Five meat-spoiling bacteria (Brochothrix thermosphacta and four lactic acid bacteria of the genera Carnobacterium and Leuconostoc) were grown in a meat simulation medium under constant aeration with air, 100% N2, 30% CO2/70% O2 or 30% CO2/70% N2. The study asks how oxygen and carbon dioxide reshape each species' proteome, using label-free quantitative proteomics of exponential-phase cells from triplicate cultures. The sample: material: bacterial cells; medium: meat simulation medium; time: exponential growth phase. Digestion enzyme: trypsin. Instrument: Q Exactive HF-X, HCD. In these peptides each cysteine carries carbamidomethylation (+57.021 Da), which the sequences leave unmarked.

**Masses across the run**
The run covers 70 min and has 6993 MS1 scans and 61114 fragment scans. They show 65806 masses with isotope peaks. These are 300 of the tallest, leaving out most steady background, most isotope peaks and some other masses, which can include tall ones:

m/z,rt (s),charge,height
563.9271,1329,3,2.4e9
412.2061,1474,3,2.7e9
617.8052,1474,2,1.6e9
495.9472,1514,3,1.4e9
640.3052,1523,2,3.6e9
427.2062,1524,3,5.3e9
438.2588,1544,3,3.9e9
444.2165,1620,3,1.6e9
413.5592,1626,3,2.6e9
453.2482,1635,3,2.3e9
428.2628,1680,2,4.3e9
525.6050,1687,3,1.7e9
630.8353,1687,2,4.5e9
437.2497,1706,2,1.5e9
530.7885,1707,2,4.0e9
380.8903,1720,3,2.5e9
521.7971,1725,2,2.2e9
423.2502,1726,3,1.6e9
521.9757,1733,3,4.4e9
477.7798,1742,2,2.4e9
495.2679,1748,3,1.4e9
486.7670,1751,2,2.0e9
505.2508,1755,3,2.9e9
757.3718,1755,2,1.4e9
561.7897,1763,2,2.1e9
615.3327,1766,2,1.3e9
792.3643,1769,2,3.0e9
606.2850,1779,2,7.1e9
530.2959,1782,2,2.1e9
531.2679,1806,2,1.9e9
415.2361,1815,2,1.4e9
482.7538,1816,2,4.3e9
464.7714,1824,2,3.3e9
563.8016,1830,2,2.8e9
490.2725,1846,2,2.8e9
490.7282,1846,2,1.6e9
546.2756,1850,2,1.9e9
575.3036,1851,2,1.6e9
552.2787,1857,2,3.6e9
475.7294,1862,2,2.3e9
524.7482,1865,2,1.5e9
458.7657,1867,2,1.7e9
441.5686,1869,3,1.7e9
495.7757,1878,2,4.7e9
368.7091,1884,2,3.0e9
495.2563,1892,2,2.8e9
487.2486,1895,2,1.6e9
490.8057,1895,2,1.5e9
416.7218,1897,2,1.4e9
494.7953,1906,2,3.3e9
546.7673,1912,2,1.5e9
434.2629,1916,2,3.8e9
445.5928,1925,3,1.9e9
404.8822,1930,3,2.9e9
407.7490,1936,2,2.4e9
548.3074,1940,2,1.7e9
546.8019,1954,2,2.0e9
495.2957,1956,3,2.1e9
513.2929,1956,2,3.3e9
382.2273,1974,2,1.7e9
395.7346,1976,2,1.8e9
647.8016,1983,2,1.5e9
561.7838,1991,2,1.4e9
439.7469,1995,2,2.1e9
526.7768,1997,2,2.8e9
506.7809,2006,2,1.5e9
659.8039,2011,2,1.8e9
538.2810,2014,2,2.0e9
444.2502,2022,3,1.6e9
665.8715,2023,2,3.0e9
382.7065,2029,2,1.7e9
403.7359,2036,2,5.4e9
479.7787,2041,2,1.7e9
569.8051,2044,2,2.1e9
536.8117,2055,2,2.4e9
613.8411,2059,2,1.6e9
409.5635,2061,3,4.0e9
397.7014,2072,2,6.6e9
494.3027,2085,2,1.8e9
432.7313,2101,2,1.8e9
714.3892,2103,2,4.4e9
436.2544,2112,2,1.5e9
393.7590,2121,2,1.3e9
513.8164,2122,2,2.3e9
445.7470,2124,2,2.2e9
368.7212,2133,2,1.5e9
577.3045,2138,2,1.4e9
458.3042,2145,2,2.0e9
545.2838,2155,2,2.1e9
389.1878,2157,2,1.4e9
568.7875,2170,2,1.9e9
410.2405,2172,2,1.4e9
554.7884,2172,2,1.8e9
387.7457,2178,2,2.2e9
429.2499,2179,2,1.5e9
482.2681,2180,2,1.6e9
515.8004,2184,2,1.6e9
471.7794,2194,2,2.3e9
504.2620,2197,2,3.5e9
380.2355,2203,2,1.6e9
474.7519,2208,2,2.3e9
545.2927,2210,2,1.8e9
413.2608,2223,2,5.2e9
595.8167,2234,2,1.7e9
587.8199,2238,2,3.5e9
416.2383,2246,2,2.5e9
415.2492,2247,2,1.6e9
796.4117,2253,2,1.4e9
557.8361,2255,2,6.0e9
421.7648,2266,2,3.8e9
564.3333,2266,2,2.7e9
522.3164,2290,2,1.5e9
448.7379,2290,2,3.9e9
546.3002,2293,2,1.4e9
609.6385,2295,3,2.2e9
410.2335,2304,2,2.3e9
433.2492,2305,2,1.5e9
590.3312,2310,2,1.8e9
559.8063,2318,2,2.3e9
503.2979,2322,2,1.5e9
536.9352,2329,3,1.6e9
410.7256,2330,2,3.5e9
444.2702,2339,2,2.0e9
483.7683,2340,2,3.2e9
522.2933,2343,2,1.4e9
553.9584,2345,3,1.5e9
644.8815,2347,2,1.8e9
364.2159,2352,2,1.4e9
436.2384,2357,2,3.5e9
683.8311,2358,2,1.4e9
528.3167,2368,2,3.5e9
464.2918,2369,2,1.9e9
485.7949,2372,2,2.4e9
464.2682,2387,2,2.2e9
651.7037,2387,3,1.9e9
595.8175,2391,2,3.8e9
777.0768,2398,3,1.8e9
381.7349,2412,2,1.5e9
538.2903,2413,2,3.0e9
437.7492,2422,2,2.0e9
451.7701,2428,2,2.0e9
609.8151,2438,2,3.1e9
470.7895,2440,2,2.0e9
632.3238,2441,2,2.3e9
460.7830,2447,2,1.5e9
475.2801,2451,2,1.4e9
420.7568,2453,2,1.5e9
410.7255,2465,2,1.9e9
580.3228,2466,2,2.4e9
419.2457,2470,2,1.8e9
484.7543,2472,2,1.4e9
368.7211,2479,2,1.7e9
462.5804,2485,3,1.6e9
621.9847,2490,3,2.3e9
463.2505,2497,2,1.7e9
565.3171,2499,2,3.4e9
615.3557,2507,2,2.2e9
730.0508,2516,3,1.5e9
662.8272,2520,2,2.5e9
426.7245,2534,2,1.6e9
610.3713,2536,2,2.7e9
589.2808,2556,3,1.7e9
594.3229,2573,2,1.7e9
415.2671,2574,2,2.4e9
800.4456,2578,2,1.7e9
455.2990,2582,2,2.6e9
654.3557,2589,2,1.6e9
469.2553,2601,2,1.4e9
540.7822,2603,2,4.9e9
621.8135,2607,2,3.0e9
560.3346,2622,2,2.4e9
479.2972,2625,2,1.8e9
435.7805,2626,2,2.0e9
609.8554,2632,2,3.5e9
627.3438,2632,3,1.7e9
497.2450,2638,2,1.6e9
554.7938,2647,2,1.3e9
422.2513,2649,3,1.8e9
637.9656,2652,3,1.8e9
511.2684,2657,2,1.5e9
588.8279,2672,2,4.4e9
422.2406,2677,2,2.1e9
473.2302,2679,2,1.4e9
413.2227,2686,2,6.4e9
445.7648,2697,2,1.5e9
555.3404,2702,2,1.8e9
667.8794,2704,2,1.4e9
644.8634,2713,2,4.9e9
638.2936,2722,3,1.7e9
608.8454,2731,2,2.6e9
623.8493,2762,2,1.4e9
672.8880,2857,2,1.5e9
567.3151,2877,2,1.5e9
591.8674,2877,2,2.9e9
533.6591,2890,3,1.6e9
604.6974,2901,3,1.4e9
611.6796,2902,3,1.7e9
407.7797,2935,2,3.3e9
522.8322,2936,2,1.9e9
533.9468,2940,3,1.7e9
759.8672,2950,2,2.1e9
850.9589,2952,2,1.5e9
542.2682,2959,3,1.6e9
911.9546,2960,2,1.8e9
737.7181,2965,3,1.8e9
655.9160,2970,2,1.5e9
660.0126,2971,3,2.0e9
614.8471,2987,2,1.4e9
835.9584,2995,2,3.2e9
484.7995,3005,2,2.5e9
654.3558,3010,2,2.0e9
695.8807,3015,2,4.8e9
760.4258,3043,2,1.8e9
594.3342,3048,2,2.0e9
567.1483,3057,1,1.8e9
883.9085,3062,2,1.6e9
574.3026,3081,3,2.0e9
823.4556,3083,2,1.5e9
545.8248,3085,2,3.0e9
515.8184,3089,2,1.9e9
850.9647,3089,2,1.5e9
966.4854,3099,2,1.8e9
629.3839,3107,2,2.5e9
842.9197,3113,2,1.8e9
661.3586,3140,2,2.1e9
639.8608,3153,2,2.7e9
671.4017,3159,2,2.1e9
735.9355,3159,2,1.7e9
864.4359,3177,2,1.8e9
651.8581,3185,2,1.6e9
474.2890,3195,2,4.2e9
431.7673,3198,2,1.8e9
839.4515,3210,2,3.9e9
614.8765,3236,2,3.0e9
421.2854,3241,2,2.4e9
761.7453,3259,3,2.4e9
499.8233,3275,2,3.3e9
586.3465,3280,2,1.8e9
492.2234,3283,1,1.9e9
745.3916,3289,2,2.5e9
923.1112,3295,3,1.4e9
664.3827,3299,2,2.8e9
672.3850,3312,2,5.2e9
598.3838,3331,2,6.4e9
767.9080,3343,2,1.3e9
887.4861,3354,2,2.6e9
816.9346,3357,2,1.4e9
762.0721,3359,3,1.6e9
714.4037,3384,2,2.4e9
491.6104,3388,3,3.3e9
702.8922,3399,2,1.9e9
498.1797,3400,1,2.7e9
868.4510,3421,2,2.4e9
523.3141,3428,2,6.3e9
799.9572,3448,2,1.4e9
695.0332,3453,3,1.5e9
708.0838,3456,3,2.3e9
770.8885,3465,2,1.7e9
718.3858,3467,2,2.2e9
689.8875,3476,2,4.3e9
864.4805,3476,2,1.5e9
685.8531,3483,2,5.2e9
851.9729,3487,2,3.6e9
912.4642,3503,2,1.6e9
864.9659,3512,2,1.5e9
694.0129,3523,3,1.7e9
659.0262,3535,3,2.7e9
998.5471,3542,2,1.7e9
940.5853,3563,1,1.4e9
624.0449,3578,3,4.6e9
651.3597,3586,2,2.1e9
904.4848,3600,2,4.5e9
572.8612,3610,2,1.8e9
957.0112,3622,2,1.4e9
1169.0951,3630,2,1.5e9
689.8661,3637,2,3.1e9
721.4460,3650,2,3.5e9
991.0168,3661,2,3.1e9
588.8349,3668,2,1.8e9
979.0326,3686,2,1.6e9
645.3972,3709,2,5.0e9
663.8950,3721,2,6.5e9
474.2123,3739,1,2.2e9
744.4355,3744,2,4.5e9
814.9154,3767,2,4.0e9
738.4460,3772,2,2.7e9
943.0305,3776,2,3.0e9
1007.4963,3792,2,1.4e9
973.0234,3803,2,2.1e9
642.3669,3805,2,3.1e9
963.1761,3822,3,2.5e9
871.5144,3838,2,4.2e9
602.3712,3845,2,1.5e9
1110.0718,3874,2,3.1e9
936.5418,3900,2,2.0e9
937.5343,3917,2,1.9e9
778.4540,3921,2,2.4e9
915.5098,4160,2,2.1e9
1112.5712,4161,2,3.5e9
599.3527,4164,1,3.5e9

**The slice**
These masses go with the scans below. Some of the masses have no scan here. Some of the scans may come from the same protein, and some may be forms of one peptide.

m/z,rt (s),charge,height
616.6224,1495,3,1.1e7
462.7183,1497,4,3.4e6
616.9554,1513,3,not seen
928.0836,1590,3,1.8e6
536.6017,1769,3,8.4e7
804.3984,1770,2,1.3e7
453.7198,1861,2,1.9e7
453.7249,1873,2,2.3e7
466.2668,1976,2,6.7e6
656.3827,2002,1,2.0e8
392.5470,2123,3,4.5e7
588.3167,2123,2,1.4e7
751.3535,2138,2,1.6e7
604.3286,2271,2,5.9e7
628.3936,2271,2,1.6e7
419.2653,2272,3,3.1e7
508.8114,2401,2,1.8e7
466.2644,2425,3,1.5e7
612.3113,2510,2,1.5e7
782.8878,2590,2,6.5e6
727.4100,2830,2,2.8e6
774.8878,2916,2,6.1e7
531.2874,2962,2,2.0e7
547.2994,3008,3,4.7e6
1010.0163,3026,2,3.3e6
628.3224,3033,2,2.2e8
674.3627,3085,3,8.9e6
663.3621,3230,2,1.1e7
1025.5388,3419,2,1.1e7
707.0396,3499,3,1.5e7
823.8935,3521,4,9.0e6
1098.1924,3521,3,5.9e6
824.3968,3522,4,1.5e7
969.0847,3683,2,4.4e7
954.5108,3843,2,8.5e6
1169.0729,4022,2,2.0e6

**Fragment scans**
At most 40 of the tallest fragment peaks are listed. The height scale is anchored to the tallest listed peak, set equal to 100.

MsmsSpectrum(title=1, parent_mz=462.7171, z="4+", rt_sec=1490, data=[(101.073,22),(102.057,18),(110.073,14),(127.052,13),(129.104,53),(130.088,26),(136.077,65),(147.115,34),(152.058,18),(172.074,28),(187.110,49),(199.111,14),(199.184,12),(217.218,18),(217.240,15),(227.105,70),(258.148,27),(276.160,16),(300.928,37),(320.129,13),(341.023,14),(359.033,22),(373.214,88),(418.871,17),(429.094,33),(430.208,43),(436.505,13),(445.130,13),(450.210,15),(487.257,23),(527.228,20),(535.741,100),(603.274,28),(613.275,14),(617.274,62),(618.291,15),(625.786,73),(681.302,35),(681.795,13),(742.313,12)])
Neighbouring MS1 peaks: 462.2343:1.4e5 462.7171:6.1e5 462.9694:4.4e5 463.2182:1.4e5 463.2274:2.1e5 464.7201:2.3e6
Interpretation: GNVCHHHLDYQNPEK
Probability correct: 99%
Close rivals: nothing close
Protein: DsbA family protein (MX635_08235, A0AAW8R9R4)
Peak annotations: 101.073 = imm. Q; 102.057 = imm. E; 110.073 = imm. H; 129.104 = y1-H2O; 130.088 = y1-NH3; 136.077 = imm. Y; 147.115 = y1; 172.074 = b2; 187.110 = y3++; 199.111 = internal-PE-CO; 227.105 = internal-PE; 258.148 = y2-H2O; 276.160 = y2; 373.214 = y3; 487.257 = y4; 527.228 = b9-NH3++; 535.741 = b9++; 617.274 = b10++; 681.302 = b11++

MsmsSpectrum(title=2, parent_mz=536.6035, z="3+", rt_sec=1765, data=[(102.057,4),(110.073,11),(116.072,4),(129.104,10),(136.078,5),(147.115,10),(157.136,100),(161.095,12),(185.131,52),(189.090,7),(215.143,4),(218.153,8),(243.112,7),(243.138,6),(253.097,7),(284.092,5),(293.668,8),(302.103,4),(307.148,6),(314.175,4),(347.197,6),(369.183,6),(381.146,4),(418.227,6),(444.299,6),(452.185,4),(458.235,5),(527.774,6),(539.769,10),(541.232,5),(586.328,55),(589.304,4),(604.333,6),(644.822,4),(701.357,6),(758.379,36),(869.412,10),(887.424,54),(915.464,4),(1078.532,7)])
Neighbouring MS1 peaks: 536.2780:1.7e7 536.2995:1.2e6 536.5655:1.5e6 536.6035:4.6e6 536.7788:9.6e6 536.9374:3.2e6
Interpretation: TSNQVYTDHSLTNK
Probability correct: 90%
Close rivals: nothing close
Protein: DNA topoisomerase (CKN69_12530, A0A7Z8G4C2)
Peak annotations: 110.073 = imm. H; 129.104 = y1-H2O; 136.078 = imm. Y; 147.115 = y1; 161.095 = a2; 189.090 = b2; 458.235 = y8++; 539.769 = y9++; 589.304 = y10++; 644.822 = y11-NH3++; 701.357 = y12-H2O++; 915.464 = y8; 1078.532 = y9
Another precursor seems to contribute: ALEGDPAAEAK (2+), giving 185.131 = b2; 218.153 = y2; 314.175 = b3; 347.197 = y3; 586.328 = y6; 758.379 = y8; 887.424 = y9

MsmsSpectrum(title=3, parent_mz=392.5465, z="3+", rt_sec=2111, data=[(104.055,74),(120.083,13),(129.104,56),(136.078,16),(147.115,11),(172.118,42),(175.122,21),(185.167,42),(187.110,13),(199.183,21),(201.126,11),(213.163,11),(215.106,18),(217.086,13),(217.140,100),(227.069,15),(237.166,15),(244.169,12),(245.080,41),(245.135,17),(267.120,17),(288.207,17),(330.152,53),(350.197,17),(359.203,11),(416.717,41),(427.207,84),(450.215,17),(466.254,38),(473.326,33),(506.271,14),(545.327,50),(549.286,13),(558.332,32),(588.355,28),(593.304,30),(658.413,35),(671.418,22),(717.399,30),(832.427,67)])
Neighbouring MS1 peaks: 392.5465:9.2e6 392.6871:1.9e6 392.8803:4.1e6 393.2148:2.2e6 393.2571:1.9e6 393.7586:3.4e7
Interpretation: MLVDEDGKLR
Probability correct: 99%
Close rivals: nothing close
Protein: Leucine--tRNA ligase (leuS, A0AAW8RHJ0)
Peak annotations: 104.055 = imm. M; 175.122 = y1; 185.167 = internal-LV-CO; 187.110 = internal-VD-CO; 213.163 = internal-LV; 215.106 = internal-VD; 217.086 = internal-DE-CO; 217.140 = a2; 227.069 = internal-DE-H2O; 237.166 = y4++; 245.080 = internal-DE; 245.135 = b2; 288.207 = y2; 350.197 = y6-H2O++; 359.203 = y6++; 416.717 = y7++; 466.254 = y8++; 473.326 = y4; 588.355 = y5; 717.399 = y6; 832.427 = y7

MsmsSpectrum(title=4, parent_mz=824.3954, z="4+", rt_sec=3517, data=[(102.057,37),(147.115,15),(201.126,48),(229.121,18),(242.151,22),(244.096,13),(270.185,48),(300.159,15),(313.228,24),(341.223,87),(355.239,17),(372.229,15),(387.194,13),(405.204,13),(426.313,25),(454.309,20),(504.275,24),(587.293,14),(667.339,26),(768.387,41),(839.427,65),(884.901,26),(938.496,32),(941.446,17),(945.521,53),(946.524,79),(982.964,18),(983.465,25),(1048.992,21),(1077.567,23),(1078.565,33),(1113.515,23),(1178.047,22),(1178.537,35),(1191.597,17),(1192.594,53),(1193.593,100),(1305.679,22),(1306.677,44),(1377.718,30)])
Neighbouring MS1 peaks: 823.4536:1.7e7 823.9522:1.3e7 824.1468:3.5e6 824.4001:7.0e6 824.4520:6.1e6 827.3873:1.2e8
Interpretation: DIDFLFEHQHQWGDLTNEEVATYVEEK at M+2
Probability correct: 90%
Close rivals: nothing close
Protein: DsbA family protein (MX635_08235, A0AAW8R9R4)
Peak annotations: 102.057 = imm. E; 147.115 = y1; 201.126 = a2; 229.121 = b2; 300.159 = internal-EVA; 387.194 = y3-H2O; 405.204 = y3; 504.275 = y4; 667.339 = y5; 768.387 = y6; 839.427 = y7; 884.901 = b14++; 938.496 = y8; 941.446 = b15++; 982.964 = b16-H2O++; 983.465 = b16-H2O++ M+1; 1048.992 = b17++; 1113.515 = b18++

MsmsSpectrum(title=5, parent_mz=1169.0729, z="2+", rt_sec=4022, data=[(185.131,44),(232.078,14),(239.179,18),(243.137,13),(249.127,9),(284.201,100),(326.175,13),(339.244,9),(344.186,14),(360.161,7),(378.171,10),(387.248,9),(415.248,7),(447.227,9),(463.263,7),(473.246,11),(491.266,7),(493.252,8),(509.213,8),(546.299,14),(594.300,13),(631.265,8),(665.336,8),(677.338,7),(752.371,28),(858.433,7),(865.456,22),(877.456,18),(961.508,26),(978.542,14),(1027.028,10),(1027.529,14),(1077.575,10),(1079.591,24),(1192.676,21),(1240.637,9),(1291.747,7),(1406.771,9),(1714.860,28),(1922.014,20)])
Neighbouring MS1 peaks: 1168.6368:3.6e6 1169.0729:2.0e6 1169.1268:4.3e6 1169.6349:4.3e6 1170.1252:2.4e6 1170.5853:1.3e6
Interpretation: IETFMPETFYTVSLMVDGQK at M+1
Probability correct: 90%
Close rivals: nothing close
Protein: a variant or close relative of DNA topoisomerase (CKN69_12530, A0A7Z8G4C2)
Peak annotations: 243.137 = b2; 326.175 = b3-H2O; 344.186 = b3; 360.161 = internal-ETF-H2O; 378.171 = internal-ETF; 447.227 = y4; 473.246 = b4-H2O; 509.213 = internal-ETFM; 546.299 = y5; 677.338 = y6; 877.456 = y8; 1077.575 = y10; 1240.637 = y11; 1714.860 = y15

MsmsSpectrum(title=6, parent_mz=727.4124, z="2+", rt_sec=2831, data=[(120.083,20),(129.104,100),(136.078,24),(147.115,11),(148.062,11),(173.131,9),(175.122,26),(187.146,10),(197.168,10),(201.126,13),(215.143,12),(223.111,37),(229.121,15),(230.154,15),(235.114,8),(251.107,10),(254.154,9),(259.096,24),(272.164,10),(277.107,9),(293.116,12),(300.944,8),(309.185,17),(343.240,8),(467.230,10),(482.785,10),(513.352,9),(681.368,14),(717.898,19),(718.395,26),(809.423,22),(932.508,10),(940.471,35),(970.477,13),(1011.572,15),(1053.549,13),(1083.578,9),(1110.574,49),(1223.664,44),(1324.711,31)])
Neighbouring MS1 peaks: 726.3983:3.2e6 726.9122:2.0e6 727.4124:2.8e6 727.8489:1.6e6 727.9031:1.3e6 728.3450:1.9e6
Interpretation: KTLGLMQTLYER at M+1
Probability correct: 99%
Close rivals: nothing close
Protein: DNA topoisomerase (CKN69_12530, A0A7Z8G4C2)
Peak annotations: 136.078 = imm. Y; 175.122 = y1; 187.146 = internal-TL-CO; 215.143 = internal-TL; 230.154 = b2; 254.154 = internal-TLG-H2O; 272.164 = internal-TLG; 293.116 = internal-YE; 343.240 = b3; 467.230 = y3; 513.352 = b5; 681.368 = y5; 717.898 = precursor-H2O++; 718.395 = precursor-NH3++; 809.423 = y6; 940.471 = y7; 1053.549 = y8; 1110.574 = y9; 1223.664 = y10; 1324.711 = y11

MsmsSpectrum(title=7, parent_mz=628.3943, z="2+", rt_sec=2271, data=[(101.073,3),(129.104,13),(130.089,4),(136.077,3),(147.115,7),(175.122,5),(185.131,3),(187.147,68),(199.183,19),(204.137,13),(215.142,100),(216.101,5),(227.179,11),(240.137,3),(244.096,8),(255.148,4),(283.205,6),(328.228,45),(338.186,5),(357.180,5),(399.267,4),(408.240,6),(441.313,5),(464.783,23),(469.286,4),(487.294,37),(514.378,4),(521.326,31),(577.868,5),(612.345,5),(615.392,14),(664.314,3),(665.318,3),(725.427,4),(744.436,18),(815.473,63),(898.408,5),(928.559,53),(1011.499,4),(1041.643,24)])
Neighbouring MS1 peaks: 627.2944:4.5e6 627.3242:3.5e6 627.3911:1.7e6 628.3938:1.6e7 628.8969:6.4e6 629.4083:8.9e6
Interpretation: TLIIAEKPSVGK
Probability correct: 99%
Close rivals: nothing close
Protein: DNA topoisomerase (CKN69_12530, A0A7Z8G4C2)
Peak annotations: 129.104 = y1-H2O; 130.089 = y1-NH3; 147.115 = y1; 185.131 = internal-IA; 187.147 = a2; 199.183 = internal-LI-CO; 204.137 = y2; 215.142 = b2; 227.179 = internal-LI; 328.228 = b3; 408.240 = y8++; 441.313 = b4; 464.783 = y9++; 469.286 = y5-H2O; 487.294 = y5; 521.326 = y10++; 577.868 = y11++; 615.392 = y6; 744.436 = y7; 815.473 = y8; 928.559 = y9; 1041.643 = y10

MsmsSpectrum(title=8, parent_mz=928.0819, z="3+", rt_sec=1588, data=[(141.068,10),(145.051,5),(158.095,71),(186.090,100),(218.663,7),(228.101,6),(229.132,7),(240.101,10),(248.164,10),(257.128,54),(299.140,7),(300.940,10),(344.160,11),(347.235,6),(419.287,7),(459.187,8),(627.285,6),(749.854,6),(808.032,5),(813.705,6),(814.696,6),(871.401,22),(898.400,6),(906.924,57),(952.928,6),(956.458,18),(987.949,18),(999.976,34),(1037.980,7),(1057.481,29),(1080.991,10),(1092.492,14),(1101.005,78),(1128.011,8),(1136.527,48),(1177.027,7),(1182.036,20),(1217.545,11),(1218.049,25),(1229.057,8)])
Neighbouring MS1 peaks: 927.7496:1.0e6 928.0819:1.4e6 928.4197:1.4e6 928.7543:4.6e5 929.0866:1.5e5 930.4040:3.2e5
Interpretation: not identified

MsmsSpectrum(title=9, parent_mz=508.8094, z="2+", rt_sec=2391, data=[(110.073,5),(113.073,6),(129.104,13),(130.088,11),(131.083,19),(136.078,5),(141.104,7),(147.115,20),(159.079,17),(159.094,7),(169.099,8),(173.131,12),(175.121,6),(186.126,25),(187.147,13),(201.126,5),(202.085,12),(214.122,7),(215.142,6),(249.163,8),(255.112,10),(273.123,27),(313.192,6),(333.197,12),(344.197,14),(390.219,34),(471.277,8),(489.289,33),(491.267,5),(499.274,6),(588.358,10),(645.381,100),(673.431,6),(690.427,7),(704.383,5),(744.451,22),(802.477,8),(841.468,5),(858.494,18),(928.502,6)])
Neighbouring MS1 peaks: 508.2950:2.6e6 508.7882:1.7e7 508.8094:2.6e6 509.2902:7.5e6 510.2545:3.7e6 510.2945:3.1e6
Interpretation: LTEATLLQK
Probability correct: 90%
Close rivals: nothing close
Protein: DNA topoisomerase (CKN69_12530, A0A7Z8G4C2)
Peak annotations: 130.088 = y1-NH3; 147.115 = y1; 187.147 = a2; 215.142 = b2; 673.431 = y6; 802.477 = y7

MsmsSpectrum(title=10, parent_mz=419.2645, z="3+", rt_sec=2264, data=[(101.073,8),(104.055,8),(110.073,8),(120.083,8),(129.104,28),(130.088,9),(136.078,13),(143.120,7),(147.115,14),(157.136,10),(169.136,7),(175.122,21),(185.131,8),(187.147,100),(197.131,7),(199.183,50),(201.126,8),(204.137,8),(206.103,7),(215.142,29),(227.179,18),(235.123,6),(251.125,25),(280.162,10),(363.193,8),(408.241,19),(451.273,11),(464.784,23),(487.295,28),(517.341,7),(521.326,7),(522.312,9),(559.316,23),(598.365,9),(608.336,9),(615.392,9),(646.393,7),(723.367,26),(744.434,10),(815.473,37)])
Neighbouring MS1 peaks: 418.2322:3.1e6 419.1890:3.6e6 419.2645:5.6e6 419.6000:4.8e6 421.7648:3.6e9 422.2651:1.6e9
Same neutral mass as scan 7, in a different charge state and at about the same time. Recurring here: that scan's y2, y5, y6, y7, y8, y8++, y9++ and y10++.
Interpretation: TLIIAEKPSVGK
Probability correct: 99%
Close rivals: nothing close
Protein: DNA topoisomerase (CKN69_12530, A0A7Z8G4C2)
Peak annotations: 129.104 = y1-H2O; 130.088 = y1-NH3; 147.115 = y1; 157.136 = internal-IA-CO; 185.131 = internal-IA; 187.147 = a2; 197.131 = b2-H2O; 199.183 = internal-LI-CO; 204.137 = y2; 215.142 = b2; 227.179 = internal-LI; 408.241 = y8++; 464.784 = y9++; 487.295 = y5; 521.326 = y10++; 598.365 = y6-NH3; 615.392 = y6; 744.434 = y7; 815.473 = y8

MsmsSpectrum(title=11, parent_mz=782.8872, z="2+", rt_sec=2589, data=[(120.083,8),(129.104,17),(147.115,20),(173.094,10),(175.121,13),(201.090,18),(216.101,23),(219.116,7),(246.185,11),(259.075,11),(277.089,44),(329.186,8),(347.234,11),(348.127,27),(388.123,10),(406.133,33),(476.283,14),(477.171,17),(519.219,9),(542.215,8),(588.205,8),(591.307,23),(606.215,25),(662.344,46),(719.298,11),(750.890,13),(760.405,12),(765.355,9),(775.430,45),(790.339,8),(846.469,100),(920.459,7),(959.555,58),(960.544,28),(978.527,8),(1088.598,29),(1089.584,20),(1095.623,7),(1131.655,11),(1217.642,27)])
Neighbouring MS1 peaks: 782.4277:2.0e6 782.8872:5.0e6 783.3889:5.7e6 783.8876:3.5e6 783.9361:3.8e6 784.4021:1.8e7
Interpretation: AEM(ox)EEIALADETVK
Probability correct: 99%
Close rivals: nothing close
Protein: Leucine--tRNA ligase (leuS, A0AAW8RHJ0)
Peak annotations: 129.104 = y1-H2O; 147.115 = y1; 173.094 = a2; 201.090 = b2; 246.185 = y2; 277.089 = internal-EM(ox); 347.234 = y3; 348.127 = b3; 388.123 = internal-EM(ox)E-H2O; 406.133 = internal-EM(ox)E; 476.283 = y4; 477.171 = b4; 519.219 = internal-M(ox)EEI; 542.215 = b5-CH4SO; 588.205 = b5-H2O; 591.307 = y5; 606.215 = b5; 662.344 = y6; 719.298 = b6; 750.890 = precursor-CH4SO++; 775.430 = y7; 790.339 = b7; 846.469 = y8; 959.555 = y9; 1088.598 = y10; 1217.642 = y11

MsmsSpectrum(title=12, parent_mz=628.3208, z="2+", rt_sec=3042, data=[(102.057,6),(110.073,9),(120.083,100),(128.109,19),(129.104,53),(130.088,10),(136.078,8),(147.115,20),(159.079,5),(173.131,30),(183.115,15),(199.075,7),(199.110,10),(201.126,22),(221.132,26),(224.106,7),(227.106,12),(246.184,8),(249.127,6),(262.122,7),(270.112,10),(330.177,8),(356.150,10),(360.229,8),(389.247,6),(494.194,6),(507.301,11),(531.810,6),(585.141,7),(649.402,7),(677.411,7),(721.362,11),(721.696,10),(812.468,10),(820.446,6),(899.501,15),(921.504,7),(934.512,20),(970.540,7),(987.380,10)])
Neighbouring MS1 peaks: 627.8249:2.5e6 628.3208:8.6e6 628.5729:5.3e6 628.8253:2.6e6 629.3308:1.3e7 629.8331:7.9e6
Interpretation: no confident match

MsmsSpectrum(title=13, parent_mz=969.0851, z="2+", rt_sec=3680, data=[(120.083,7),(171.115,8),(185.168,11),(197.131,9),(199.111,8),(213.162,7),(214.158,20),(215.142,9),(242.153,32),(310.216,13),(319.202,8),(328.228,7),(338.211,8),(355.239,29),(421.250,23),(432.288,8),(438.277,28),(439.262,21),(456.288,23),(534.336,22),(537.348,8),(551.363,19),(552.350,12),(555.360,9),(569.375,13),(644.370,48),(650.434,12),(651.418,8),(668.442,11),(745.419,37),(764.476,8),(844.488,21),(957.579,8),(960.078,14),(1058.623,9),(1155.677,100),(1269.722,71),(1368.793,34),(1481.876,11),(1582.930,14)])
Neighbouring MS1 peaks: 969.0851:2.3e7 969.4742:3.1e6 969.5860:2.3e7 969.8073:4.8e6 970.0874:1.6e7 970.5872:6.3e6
Interpretation: QLLTLVNPTLVTPDLTAK
Probability correct: 99%
Close rivals: nothing close
Protein: DNA topoisomerase (CKN69_12530, A0A7Z8G4C2)
Peak annotations: 171.115 = internal-PT-CO; 185.168 = internal-LV-CO; 197.131 = internal-LT-H2O; 199.111 = internal-PT; 213.162 = internal-LV; 214.158 = a2; 215.142 = internal-LT; 242.153 = b2; 310.216 = internal-LLT-H2O; 319.202 = y3; 328.228 = internal-LLT; 338.211 = b3-NH3; 355.239 = b3; 432.288 = y4; 438.277 = b4-H2O; 439.262 = b4-NH3; 456.288 = b4; 551.363 = b5-H2O; 552.350 = b5-NH3; 569.375 = b5; 644.370 = y6; 650.434 = b6-H2O; 651.418 = b6-NH3; 668.442 = b6; 745.419 = y7; 764.476 = b7-H2O; 844.488 = y8; 957.579 = y9; 960.078 = precursor-H2O++; 1058.623 = y10; 1155.677 = y11; 1269.722 = y12; 1368.793 = y13; 1481.876 = y14; 1582.930 = y15

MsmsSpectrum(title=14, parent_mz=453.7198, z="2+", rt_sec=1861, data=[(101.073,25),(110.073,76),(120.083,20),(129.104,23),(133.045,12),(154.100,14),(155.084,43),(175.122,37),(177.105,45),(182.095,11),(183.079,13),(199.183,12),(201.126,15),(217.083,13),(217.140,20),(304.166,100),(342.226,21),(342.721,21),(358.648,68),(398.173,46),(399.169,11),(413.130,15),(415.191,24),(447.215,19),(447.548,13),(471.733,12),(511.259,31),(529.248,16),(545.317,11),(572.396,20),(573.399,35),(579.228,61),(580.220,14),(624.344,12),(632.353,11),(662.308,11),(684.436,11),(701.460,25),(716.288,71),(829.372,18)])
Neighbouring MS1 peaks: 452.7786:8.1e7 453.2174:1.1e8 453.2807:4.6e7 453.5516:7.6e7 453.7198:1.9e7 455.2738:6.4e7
Interpretation: MLVDEDGK
Probability correct: 60%
Close rivals: GGCSPIGMK (confidence 15%)
Different peptides fit this precursor.
Protein: Leucine--tRNA ligase (leuS, A0AAW8RHJ0), if the peptide is right
Peak annotations (best match): 217.140 = a2; 662.308 = y6

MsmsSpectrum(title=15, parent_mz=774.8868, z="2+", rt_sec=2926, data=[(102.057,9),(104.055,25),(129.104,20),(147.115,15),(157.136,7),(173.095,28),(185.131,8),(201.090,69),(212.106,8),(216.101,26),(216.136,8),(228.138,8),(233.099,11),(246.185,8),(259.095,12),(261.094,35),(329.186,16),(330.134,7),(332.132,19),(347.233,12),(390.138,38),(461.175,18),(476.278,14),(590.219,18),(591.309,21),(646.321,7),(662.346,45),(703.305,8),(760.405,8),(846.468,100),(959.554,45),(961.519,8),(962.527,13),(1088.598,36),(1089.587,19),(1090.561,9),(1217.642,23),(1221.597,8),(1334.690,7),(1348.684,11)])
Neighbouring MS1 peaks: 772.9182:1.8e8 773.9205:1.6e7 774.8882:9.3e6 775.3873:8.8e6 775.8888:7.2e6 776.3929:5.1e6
Relative to scan 11, the neutral mass is about 16.00 Da lighter. The peaks in common include scan 11's y3, y4, y5, y6, y8, y9, y10 and y11. Moved by the same mass: scan 11's b3 to 332.132, b4 to 461.175, b5 to 590.219, b6 to 703.305.
Interpretation: AEMEEIALADETVK
Probability correct: 99%
Close rivals: nothing close
Protein: Leucine--tRNA ligase (leuS, A0AAW8RHJ0)
Peak annotations: 102.057 = imm. E; 104.055 = imm. M; 129.104 = y1-H2O; 147.115 = y1; 157.136 = internal-IA-CO; 173.095 = a2; 185.131 = internal-IA; 201.090 = b2; 233.099 = internal-EM-CO; 246.185 = y2; 259.095 = internal-EE; 261.094 = internal-EM; 332.132 = b3; 347.233 = y3; 390.138 = internal-EME; 461.175 = b4; 476.278 = y4; 590.219 = b5; 591.309 = y5; 662.346 = y6; 703.305 = b6; 846.468 = y8; 959.554 = y9; 1088.598 = y10; 1217.642 = y11; 1348.684 = y12

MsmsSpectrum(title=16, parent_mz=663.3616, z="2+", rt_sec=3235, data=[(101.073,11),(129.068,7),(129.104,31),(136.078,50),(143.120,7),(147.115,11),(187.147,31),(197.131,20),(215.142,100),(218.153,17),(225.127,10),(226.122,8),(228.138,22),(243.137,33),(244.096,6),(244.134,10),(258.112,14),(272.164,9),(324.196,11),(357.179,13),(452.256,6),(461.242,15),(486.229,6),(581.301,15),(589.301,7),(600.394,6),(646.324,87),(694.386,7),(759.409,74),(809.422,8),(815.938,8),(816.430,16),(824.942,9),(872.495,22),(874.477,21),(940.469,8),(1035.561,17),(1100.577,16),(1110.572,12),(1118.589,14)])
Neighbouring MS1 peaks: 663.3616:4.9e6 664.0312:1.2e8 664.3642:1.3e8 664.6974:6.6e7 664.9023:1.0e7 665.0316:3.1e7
Interpretation: TLGLMQTLYER at M+1
Probability correct: 70%
Close rivals: nothing close
Protein: DNA topoisomerase (CKN69_12530, A0A7Z8G4C2), if the peptide is right
Peak annotations: 101.073 = imm. Q; 136.078 = imm. Y; 187.147 = a2; 197.131 = b2-H2O; 215.142 = b2; 272.164 = b3; 809.422 = y6; 940.469 = y7; 1110.572 = y9

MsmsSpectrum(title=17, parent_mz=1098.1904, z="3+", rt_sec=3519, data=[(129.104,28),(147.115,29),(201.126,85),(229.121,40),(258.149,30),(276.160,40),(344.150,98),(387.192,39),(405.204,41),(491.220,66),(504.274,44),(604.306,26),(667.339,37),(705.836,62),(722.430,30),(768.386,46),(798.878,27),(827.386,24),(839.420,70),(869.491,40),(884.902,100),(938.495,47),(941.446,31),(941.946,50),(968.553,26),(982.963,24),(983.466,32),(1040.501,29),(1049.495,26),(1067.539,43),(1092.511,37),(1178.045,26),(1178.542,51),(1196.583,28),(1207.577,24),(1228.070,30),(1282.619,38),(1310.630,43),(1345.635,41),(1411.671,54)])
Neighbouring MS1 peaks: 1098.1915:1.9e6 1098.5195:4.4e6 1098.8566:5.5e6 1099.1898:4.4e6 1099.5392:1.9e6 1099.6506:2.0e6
Interpretation: DIDFLFEHQHQWGDLTNEEVATYVEEK
Probability correct: 99%
Close rivals: nothing close
Protein: DsbA family protein (MX635_08235, A0AAW8R9R4)
Peak annotations: 129.104 = y1-H2O; 147.115 = y1; 201.126 = a2; 229.121 = b2; 258.149 = y2-H2O; 276.160 = y2; 344.150 = b3; 387.192 = y3-H2O; 405.204 = y3; 491.220 = b4; 504.274 = y4; 604.306 = b5; 667.339 = y5; 705.836 = b11++; 768.386 = y6; 798.878 = b12++; 827.386 = b13++; 839.420 = y7; 884.902 = b14++; 938.495 = y8; 941.446 = b15++; 941.946 = y16++; 982.963 = b16-H2O++; 983.466 = b16-H2O++ M+1; 1067.539 = y9; 1092.511 = precursor-NH3+++; 1178.045 = b19++; 1178.542 = b19++ M+1; 1196.583 = y10; 1310.630 = y11; 1411.671 = y12

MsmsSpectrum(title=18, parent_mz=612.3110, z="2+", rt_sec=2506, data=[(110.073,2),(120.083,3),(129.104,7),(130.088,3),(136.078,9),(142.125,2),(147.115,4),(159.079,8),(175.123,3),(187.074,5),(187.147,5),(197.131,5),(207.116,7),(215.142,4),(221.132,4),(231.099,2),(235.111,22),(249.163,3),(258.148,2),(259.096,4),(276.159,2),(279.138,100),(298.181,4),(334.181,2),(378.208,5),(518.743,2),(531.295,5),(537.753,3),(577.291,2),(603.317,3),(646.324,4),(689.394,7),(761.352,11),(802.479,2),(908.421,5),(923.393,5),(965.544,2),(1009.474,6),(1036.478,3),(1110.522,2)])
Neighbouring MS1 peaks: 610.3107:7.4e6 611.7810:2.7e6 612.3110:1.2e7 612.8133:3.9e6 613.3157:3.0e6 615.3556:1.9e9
Interpretation: ITTFN(deam)DGALDR
Probability correct: 99%
Close rivals: nothing close
Protein: Leucine--tRNA ligase (leuS, A0AAW8RHJ0)
Peak annotations: 120.083 = imm. F; 175.123 = y1; 187.147 = a2; 197.131 = b2-H2O; 215.142 = b2; 298.181 = b3-H2O; 531.295 = y5; 646.324 = y6; 761.352 = y7; 908.421 = y8; 1009.474 = y9; 1110.522 = y10

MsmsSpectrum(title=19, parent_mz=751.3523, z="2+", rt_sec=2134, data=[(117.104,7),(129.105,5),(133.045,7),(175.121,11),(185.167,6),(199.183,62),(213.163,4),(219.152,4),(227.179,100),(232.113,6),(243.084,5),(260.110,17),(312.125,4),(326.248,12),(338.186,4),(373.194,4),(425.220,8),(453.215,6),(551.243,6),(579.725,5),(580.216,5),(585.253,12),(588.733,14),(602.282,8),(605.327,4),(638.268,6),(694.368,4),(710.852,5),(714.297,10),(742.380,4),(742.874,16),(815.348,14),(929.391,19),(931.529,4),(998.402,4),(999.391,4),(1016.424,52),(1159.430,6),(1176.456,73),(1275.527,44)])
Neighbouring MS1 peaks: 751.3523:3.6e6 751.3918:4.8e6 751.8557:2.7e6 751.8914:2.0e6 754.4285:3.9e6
Interpretation: ILVCSNTECSYR
Probability correct: 99%
Close rivals: nothing close
Protein: DNA topoisomerase (CKN69_12530, A0A7Z8G4C2)
Peak annotations: 133.045 = imm. C(cam); 175.121 = y1; 185.167 = internal-LV-CO; 199.183 = a2; 213.163 = internal-LV; 227.179 = b2; 232.113 = internal-VC-CO; 260.110 = internal-VC; 326.248 = b3; 338.186 = y2; 373.194 = internal-LVC; 425.220 = y3; 579.725 = y9-H2O++; 580.216 = y9-NH3++; 585.253 = y4; 588.733 = y9++; 638.268 = y10++; 714.297 = y5; 815.348 = y6; 929.391 = y7; 999.391 = y8-NH3; 1016.424 = y8; 1159.430 = y9-NH3; 1176.456 = y9; 1275.527 = y10

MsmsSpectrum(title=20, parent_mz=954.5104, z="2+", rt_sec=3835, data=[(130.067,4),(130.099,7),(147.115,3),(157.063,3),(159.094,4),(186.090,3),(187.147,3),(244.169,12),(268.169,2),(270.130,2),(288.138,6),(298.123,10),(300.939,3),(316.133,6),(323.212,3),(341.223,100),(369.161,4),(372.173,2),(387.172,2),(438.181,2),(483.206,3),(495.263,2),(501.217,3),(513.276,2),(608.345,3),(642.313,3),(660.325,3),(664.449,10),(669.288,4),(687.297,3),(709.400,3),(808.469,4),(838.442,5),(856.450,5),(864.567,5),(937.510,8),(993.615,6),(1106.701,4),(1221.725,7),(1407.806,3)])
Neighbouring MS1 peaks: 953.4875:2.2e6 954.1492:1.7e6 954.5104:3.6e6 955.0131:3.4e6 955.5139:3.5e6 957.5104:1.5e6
Interpretation: EWANWDLESLPLIPPK
Probability correct: 99%
Close rivals: nothing close
Protein: DNA topoisomerase (CKN69_12530, A0A7Z8G4C2)
Peak annotations: 147.115 = y1; 159.094 = imm. W; 186.090 = internal-AN; 244.169 = y2; 288.138 = a2; 298.123 = b2-H2O; 316.133 = b2; 323.212 = y3-H2O; 341.223 = y3; 369.161 = b3-H2O; 372.173 = internal-WAN; 387.172 = b3; 483.206 = b4-H2O; 501.217 = b4; 664.449 = y6; 669.288 = b5-H2O; 687.297 = b5; 864.567 = y8; 993.615 = y9; 1106.701 = y10; 1221.725 = y11; 1407.806 = y12

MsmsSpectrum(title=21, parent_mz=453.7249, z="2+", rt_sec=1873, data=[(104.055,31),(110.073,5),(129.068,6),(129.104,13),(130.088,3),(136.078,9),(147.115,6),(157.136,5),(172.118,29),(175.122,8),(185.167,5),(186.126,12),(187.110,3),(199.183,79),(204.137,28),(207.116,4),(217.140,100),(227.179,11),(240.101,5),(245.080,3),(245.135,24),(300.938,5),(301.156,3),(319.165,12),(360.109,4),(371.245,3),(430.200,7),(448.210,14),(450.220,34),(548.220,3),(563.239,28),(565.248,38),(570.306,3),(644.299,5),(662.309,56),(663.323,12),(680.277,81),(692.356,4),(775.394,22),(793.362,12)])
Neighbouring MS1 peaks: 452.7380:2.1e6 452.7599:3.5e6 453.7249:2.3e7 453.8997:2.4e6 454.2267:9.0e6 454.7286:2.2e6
Relative to scan 3, this peptide measures about 269.18 Da lighter. Recurring here: that scan's b2. Shifted by that mass: that scan's y4 to 204.137 (y2 here), y5 to 319.165 (y3 here), y6 to 448.210 (y4 here), y7 to 563.239 (y5 here).
Interpretation: MLVDEDGK
Probability correct: 90%
Close rivals: nothing close
Protein: Leucine--tRNA ligase (leuS, A0AAW8RHJ0)
Peak annotations: 104.055 = imm. M; 129.104 = y1-H2O; 130.088 = y1-NH3; 147.115 = y1; 186.126 = y2-H2O; 187.110 = y2-NH3; 204.137 = y2; 217.140 = a2; 245.080 = internal-DE; 245.135 = b2; 301.156 = y3-H2O; 319.165 = y3; 360.109 = internal-DED; 430.200 = y4-H2O; 448.210 = y4; 563.239 = y5; 644.299 = y6-H2O; 662.309 = y6; 775.394 = y7

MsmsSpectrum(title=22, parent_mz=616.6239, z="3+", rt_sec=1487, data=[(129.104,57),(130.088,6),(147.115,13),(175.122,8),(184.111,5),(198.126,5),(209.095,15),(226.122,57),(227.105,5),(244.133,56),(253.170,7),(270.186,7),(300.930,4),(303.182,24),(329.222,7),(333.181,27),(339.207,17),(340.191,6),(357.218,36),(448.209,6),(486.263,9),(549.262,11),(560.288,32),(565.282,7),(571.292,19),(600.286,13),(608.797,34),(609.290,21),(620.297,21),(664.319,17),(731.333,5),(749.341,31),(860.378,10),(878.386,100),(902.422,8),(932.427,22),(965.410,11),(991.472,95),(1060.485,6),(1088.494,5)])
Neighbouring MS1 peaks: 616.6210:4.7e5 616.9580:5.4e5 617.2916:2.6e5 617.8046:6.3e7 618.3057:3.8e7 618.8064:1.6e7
Interpretation: GNVCHHHLDYQNPEK
Probability correct: 60%
Close rivals: nothing close
Protein: DsbA family protein (MX635_08235, A0AAW8R9R4), if the peptide is right
Peak annotations: 130.088 = y1-NH3; 147.115 = y1; 244.133 = y4++

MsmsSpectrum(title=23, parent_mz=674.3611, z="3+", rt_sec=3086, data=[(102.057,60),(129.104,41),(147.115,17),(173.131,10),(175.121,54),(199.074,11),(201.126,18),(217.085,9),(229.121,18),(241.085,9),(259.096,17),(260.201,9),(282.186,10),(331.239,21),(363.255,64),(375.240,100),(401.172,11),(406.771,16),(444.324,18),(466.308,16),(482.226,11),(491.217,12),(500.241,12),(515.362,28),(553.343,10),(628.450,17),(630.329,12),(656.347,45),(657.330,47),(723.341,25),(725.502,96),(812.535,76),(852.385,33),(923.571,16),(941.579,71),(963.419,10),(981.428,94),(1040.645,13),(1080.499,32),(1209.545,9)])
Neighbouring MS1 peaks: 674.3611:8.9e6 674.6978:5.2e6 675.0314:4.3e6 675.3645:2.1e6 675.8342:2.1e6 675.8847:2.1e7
Interpretation: KYSQSEEEVESPLALALK
Probability correct: 99%
Close rivals: nothing close
Protein: DNA topoisomerase (CKN69_12530, A0A7Z8G4C2)
Peak annotations: 102.057 = imm. E; 129.104 = y1-H2O; 147.115 = y1; 199.074 = internal-SE-H2O; 201.126 = internal-EV-CO; 217.085 = internal-SE; 229.121 = internal-EV; 241.085 = internal-EE-H2O; 259.096 = internal-EE; 260.201 = y2; 282.186 = internal-PLA; 331.239 = y3; 363.255 = y7++; 406.771 = y8++; 444.324 = y4; 466.308 = internal-PLALA; 491.217 = b8++; 515.362 = y5; 628.450 = y6; 723.341 = b6; 725.502 = y7; 812.535 = y8; 852.385 = b7; 923.571 = y9-H2O; 941.579 = y9; 963.419 = b8-H2O; 981.428 = b8; 1040.645 = y10; 1080.499 = b9; 1209.545 = b10

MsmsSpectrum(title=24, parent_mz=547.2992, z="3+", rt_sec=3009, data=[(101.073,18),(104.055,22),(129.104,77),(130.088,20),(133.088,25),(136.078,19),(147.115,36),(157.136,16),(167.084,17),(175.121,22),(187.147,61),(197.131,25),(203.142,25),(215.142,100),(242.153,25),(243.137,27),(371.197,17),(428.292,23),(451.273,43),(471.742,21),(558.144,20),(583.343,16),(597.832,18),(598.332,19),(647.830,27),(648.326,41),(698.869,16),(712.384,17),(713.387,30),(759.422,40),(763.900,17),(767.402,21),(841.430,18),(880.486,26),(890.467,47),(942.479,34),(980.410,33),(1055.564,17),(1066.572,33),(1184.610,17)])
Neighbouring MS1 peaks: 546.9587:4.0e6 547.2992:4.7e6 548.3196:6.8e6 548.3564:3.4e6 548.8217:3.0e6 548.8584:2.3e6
Interpretation: ITIQELTEEAHVTR
Probability correct: 99%
Close rivals: nothing close
Protein: HTH tetR-type domain-containing protein (CKN69_08635, A0A2R7ZZ23)
Peak annotations: 101.073 = imm. Q; 175.121 = y1; 187.147 = a2; 197.131 = b2-H2O; 215.142 = b2; 371.197 = internal-IQE; 471.742 = y8++; 583.343 = y5; 647.830 = y11-H2O++; 648.326 = y11-NH3++; 712.384 = y6; 713.387 = y12++; 763.900 = y13++; 841.430 = y7; 942.479 = y8; 1055.564 = y9; 1184.610 = y10

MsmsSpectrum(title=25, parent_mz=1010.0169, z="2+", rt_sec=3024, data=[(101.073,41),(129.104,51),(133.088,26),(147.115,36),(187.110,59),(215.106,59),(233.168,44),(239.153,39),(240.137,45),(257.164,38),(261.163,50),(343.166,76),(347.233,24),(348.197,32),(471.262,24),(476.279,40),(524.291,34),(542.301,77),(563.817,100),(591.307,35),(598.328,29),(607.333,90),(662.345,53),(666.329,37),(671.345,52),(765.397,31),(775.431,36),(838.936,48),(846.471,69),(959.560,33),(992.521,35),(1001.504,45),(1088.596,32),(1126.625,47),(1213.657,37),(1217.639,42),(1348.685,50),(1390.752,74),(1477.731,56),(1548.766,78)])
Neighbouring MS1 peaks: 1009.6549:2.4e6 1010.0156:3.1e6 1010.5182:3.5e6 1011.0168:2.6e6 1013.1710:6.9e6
Relative to scan 15, this peptide measures about 470.26 Da heavier. The peaks in common include that scan's y4, y5, y6, y8, y9, y10, y11 and y12. Moved by the same mass: scan 15's b2 to 671.345 (b6 here).
Interpretation: DVQKAEMEEIALADETVK
Probability correct: 99%
Close rivals: nothing close
Protein: Leucine--tRNA ligase (leuS, A0AAW8RHJ0)
Peak annotations: 101.073 = imm. Q; 129.104 = y1-H2O; 147.115 = y1; 187.110 = a2; 215.106 = b2; 257.164 = internal-QK; 343.166 = b3; 347.233 = y3; 471.262 = b4; 476.279 = y4; 524.291 = b5-H2O; 542.301 = b5; 591.307 = y5; 662.345 = y6; 666.329 = y12-NH3++; 671.345 = b6; 775.431 = y7; 838.936 = y15++; 846.471 = y8; 959.560 = y9; 1001.504 = precursor-NH3++; 1088.596 = y10; 1217.639 = y11; 1348.685 = y12; 1477.731 = y13; 1548.766 = y14

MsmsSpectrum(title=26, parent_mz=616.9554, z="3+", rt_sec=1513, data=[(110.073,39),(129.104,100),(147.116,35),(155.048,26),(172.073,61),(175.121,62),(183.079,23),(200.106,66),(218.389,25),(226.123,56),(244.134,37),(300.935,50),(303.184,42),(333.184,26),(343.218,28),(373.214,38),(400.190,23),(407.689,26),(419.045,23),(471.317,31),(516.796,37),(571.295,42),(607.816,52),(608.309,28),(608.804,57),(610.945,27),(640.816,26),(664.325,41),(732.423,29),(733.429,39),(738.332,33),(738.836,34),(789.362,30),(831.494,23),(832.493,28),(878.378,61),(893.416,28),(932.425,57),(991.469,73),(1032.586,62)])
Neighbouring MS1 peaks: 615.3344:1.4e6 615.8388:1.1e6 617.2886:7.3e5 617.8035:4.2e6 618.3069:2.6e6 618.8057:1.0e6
Interpretation: GNVCHHHLDYQNPEK at M+1
Probability correct: 99%
Close rivals: nothing close
Protein: DsbA family protein (MX635_08235, A0AAW8R9R4)
Peak annotations: 110.073 = imm. H; 129.104 = y1-H2O; 147.116 = y1; 155.048 = b2-NH3; 172.073 = b2; 244.134 = y4++; 373.214 = y3; 610.945 = precursor-NH3+++; 640.816 = y10++; 738.332 = b12++; 738.836 = b12++ M+1; 789.362 = y12++; 893.416 = y7

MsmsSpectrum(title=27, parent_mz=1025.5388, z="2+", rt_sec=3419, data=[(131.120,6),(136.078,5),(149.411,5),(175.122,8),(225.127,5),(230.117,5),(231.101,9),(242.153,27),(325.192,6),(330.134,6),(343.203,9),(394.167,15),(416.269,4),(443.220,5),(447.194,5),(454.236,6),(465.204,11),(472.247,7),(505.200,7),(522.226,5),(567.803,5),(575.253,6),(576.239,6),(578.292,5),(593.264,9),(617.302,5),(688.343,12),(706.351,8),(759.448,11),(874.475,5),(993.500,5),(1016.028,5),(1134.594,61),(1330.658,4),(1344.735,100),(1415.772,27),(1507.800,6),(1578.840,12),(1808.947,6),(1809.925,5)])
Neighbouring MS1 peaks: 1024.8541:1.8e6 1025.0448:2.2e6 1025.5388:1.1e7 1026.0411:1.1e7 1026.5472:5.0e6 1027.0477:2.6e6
Interpretation: IQTEYAPIPYDLTELQR
Probability correct: 99%
Close rivals: nothing close
Protein: DNA topoisomerase (CKN69_12530, A0A7Z8G4C2)
Peak annotations: 136.078 = imm. Y; 175.122 = y1; 225.127 = b2-NH3; 230.117 = internal-QT; 231.101 = internal-TE; 242.153 = b2; 325.192 = b3-H2O; 343.203 = b3; 394.167 = internal-TEY; 416.269 = y3; 454.236 = b4-H2O; 465.204 = internal-TEYA; 472.247 = b4; 522.226 = internal-QTEY; 567.803 = y9++; 617.302 = b5-H2O; 688.343 = b6-H2O; 706.351 = b6; 759.448 = y6; 874.475 = y7; 1134.594 = y9; 1344.735 = y11; 1415.772 = y12; 1578.840 = y13; 1808.947 = y15

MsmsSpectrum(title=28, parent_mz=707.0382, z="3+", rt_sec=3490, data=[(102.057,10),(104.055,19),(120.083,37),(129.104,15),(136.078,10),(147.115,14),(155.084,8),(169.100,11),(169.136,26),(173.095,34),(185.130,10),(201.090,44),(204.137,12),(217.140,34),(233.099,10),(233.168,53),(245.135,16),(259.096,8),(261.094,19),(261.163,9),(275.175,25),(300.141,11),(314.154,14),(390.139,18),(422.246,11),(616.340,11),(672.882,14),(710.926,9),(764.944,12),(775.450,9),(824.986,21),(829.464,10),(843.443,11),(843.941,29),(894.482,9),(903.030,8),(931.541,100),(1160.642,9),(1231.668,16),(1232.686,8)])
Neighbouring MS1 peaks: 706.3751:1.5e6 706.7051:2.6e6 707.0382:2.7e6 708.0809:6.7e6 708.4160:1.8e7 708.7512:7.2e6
Interpretation: AEMEEIALADETVKEAIAGK at M+1
Probability correct: 90%
Close rivals: nothing close
Protein: Leucine--tRNA ligase (leuS, A0AAW8RHJ0)
Peak annotations: 102.057 = imm. E; 104.055 = imm. M; 129.104 = y1-H2O; 147.115 = y1; 173.095 = a2; 201.090 = b2; 204.137 = y2; 275.175 = y3; 390.139 = internal-EME; 616.340 = y12++; 672.882 = y13++; 764.944 = y15++; 829.464 = y16++; 1160.642 = y11; 1231.668 = y12

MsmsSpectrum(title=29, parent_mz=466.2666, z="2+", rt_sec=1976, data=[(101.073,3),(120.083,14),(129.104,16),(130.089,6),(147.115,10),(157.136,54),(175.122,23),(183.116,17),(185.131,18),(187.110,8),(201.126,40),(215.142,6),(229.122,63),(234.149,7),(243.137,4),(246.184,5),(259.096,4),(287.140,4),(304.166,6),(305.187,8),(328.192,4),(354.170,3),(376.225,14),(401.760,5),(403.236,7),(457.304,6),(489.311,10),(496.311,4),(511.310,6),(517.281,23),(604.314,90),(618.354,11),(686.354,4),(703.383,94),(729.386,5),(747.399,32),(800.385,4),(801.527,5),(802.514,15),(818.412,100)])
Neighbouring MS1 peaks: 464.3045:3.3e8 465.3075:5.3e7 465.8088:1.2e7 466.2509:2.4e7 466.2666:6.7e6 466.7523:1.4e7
Interpretation: ALEEIAASK
Probability correct: 99%
Close rivals: nothing close
Protein: DNA topoisomerase (CKN69_12530, A0A7Z8G4C2)
Peak annotations: 129.104 = y1-H2O; 130.089 = y1-NH3; 147.115 = y1; 157.136 = a2; 185.131 = b2; 234.149 = y2; 305.187 = y3; 376.225 = y4; 489.311 = y5; 618.354 = y6; 729.386 = y7-H2O; 747.399 = y7
Another precursor seems to contribute: IDVSNVER (2+), giving 175.122 = y1; 229.122 = b2; 304.166 = y2; 328.192 = b3; 403.236 = y3; 517.281 = y4; 604.314 = y5; 703.383 = y6; 818.412 = y7

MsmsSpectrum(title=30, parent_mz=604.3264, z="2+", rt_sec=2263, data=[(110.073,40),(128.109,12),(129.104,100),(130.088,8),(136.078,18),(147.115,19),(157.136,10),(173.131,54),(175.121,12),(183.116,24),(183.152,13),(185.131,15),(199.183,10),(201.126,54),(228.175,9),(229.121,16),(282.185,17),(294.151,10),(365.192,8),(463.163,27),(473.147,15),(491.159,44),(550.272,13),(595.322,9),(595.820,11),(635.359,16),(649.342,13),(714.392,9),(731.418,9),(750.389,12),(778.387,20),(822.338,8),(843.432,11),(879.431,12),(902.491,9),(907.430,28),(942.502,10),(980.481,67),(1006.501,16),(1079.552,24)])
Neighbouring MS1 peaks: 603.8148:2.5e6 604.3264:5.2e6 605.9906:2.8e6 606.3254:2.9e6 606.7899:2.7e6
Interpretation: KVTEDFEALR
Probability correct: 99%
Close rivals: nothing close
Protein: Leucine--tRNA ligase (leuS, A0AAW8RHJ0)
Peak annotations: 175.121 = y1; 228.175 = b2; 595.322 = precursor-H2O++; 595.820 = precursor-NH3++; 635.359 = y5; 750.389 = y6; 879.431 = y7; 980.481 = y8; 1079.552 = y9
Another precursor seems to contribute: VTVEEVNAAM(ox)K (2+), giving 147.115 = y1; 201.126 = b2; 294.151 = y2; 365.192 = y3; 550.272 = y5; 649.342 = y6; 778.387 = y7; 907.430 = y8; 1006.501 = y9

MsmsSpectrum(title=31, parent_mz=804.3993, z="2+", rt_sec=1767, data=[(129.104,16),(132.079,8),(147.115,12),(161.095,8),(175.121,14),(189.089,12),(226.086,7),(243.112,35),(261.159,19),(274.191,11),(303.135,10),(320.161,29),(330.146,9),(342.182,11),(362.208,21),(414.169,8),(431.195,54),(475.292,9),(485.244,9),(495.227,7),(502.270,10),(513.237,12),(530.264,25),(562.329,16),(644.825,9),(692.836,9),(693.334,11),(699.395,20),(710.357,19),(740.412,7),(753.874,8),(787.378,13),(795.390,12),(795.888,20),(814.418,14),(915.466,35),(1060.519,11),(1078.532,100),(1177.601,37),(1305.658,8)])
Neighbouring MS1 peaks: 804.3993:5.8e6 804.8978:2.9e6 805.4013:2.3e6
The same neutral mass as scan 2, in a different charge state and at about the same time. The peaks in common include that scan's b2, y1, y8 and y9.
Interpretation: TSNQVYTDHSLTNK
Probability correct: 99%
Close rivals: nothing close
Protein: DNA topoisomerase (CKN69_12530, A0A7Z8G4C2)
Peak annotations: 129.104 = y1-H2O; 147.115 = y1; 161.095 = a2; 189.089 = b2; 243.112 = internal-NQ; 261.159 = y2; 303.135 = b3; 330.146 = internal-SNQ; 342.182 = internal-NQV; 362.208 = y3; 414.169 = b4-NH3; 431.195 = b4; 475.292 = y4; 502.270 = a5; 513.237 = b5-NH3; 530.264 = b5; 562.329 = y5; 644.825 = y11-NH3++; 693.334 = b6; 699.395 = y6; 710.357 = y12++; 753.874 = y13++; 795.390 = precursor-H2O++; 795.888 = precursor-NH3++; 814.418 = y7; 915.466 = y8; 1060.519 = y9-H2O; 1078.532 = y9; 1177.601 = y10; 1305.658 = y11

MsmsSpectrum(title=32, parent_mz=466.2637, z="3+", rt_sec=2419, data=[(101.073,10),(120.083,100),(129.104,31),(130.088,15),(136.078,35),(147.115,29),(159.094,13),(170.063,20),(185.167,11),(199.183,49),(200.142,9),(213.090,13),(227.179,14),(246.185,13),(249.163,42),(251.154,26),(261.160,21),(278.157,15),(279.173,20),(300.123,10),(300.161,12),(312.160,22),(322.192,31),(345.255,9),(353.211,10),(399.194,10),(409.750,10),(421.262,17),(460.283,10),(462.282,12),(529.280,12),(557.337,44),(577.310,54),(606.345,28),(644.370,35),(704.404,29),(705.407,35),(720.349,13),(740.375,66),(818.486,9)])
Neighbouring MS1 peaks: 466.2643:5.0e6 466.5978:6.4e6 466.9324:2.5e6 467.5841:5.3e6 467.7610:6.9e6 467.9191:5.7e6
Interpretation: LHAVQGFSPDVVK
Probability correct: 99%
Close rivals: nothing close
Protein: DNA topoisomerase (CKN69_12530, A0A7Z8G4C2)
Peak annotations: 101.073 = imm. Q; 120.083 = imm. F; 129.104 = y1-H2O; 130.088 = y1-NH3; 147.115 = y1; 213.090 = internal-PD; 246.185 = y2; 251.154 = b2; 279.173 = y5++; 300.123 = internal-SPD; 312.160 = internal-PDV; 322.192 = b3; 345.255 = y3; 399.194 = internal-SPDV; 421.262 = b4; 460.283 = y4; 557.337 = y5; 606.345 = b6; 644.370 = y6

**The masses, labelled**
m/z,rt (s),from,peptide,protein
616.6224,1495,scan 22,GNVCHHHLDYQNPEK (uncertain),"DsbA family protein (A0AAW8R9R4), if the peptide is right"
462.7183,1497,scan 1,GNVCHHHLDYQNPEK,DsbA family protein (A0AAW8R9R4)
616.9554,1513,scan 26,GNVCHHHLDYQNPEK at M+1,DsbA family protein (A0AAW8R9R4)
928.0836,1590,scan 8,unknown,-
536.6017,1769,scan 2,TSNQVYTDHSLTNK,DNA topoisomerase (A0A7Z8G4C2)
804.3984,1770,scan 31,TSNQVYTDHSLTNK,DNA topoisomerase (A0A7Z8G4C2)
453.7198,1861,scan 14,MLVDEDGK (uncertain),"leuS, if the peptide is right"
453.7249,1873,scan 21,MLVDEDGK,leuS
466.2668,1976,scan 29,ALEEIAASK,DNA topoisomerase (A0A7Z8G4C2)
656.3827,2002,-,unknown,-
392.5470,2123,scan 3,MLVDEDGKLR,leuS
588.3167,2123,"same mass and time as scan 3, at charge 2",MLVDEDGKLR,leuS
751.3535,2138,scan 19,ILVCSNTECSYR,DNA topoisomerase (A0A7Z8G4C2)
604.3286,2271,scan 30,KVTEDFEALR,leuS
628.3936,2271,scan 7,TLIIAEKPSVGK,DNA topoisomerase (A0A7Z8G4C2)
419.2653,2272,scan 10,TLIIAEKPSVGK,DNA topoisomerase (A0A7Z8G4C2)
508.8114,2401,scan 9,LTEATLLQK,DNA topoisomerase (A0A7Z8G4C2)
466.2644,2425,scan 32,LHAVQGFSPDVVK,DNA topoisomerase (A0A7Z8G4C2)
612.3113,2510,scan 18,ITTFN(deam)DGALDR,leuS
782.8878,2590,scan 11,AEM(ox)EEIALADETVK,leuS
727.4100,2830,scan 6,KTLGLMQTLYER at M+1,DNA topoisomerase (A0A7Z8G4C2)
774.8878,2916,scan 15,AEMEEIALADETVK,leuS
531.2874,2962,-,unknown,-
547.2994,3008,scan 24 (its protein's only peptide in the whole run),ITIQELTEEAHVTR,HTH tetR-type domain-containing protein (A0A2R7ZZ23) (rests on one peptide)
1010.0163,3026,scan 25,DVQKAEMEEIALADETVK,leuS
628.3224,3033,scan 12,unknown,-
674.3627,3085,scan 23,KYSQSEEEVESPLALALK,DNA topoisomerase (A0A7Z8G4C2)
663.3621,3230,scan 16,TLGLMQTLYER at M+1 (uncertain),"DNA topoisomerase (A0A7Z8G4C2), if the peptide is right"
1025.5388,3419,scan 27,IQTEYAPIPYDLTELQR,DNA topoisomerase (A0A7Z8G4C2)
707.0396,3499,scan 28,AEMEEIALADETVKEAIAGK at M+1,leuS
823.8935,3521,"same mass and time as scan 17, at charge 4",DIDFLFEHQHQWGDLTNEEVATYVEEK,DsbA family protein (A0AAW8R9R4)
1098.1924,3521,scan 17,DIDFLFEHQHQWGDLTNEEVATYVEEK,DsbA family protein (A0AAW8R9R4)
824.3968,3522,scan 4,DIDFLFEHQHQWGDLTNEEVATYVEEK at M+2,DsbA family protein (A0AAW8R9R4)
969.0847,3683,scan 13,QLLTLVNPTLVTPDLTAK,DNA topoisomerase (A0A7Z8G4C2)
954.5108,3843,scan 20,EWANWDLESLPLIPPK,DNA topoisomerase (A0A7Z8G4C2)
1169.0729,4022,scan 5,IETFMPETFYTVSLMVDGQK at M+1,a variant or close relative of DNA topoisomerase (A0A7Z8G4C2)

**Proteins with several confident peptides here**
- Scans 1, 4, 17 and 26: 2 peptides of DsbA family protein (MX635_08235, A0AAW8R9R4). These scans cover residues 76-90 and 94-120 of its 176 residues. Scan 22 may belong here too.
- Scans 2, 5, 6, 7, 9, 10, 13, 19, 20, 23, 27, 29, 31 and 32: 12 peptides of DNA topoisomerase (CKN69_12530, A0A7Z8G4C2) or of its close relatives. Scan 16 may belong here too.
- Scans 3, 11, 15, 18, 21, 25, 28 and 30: 7 peptides of Leucine--tRNA ligase (leuS, A0AAW8RHJ0). These scans cover residues 633-642, 645-655, 663-672 and 763-786 of its 804 residues. Scan 14 may belong here too.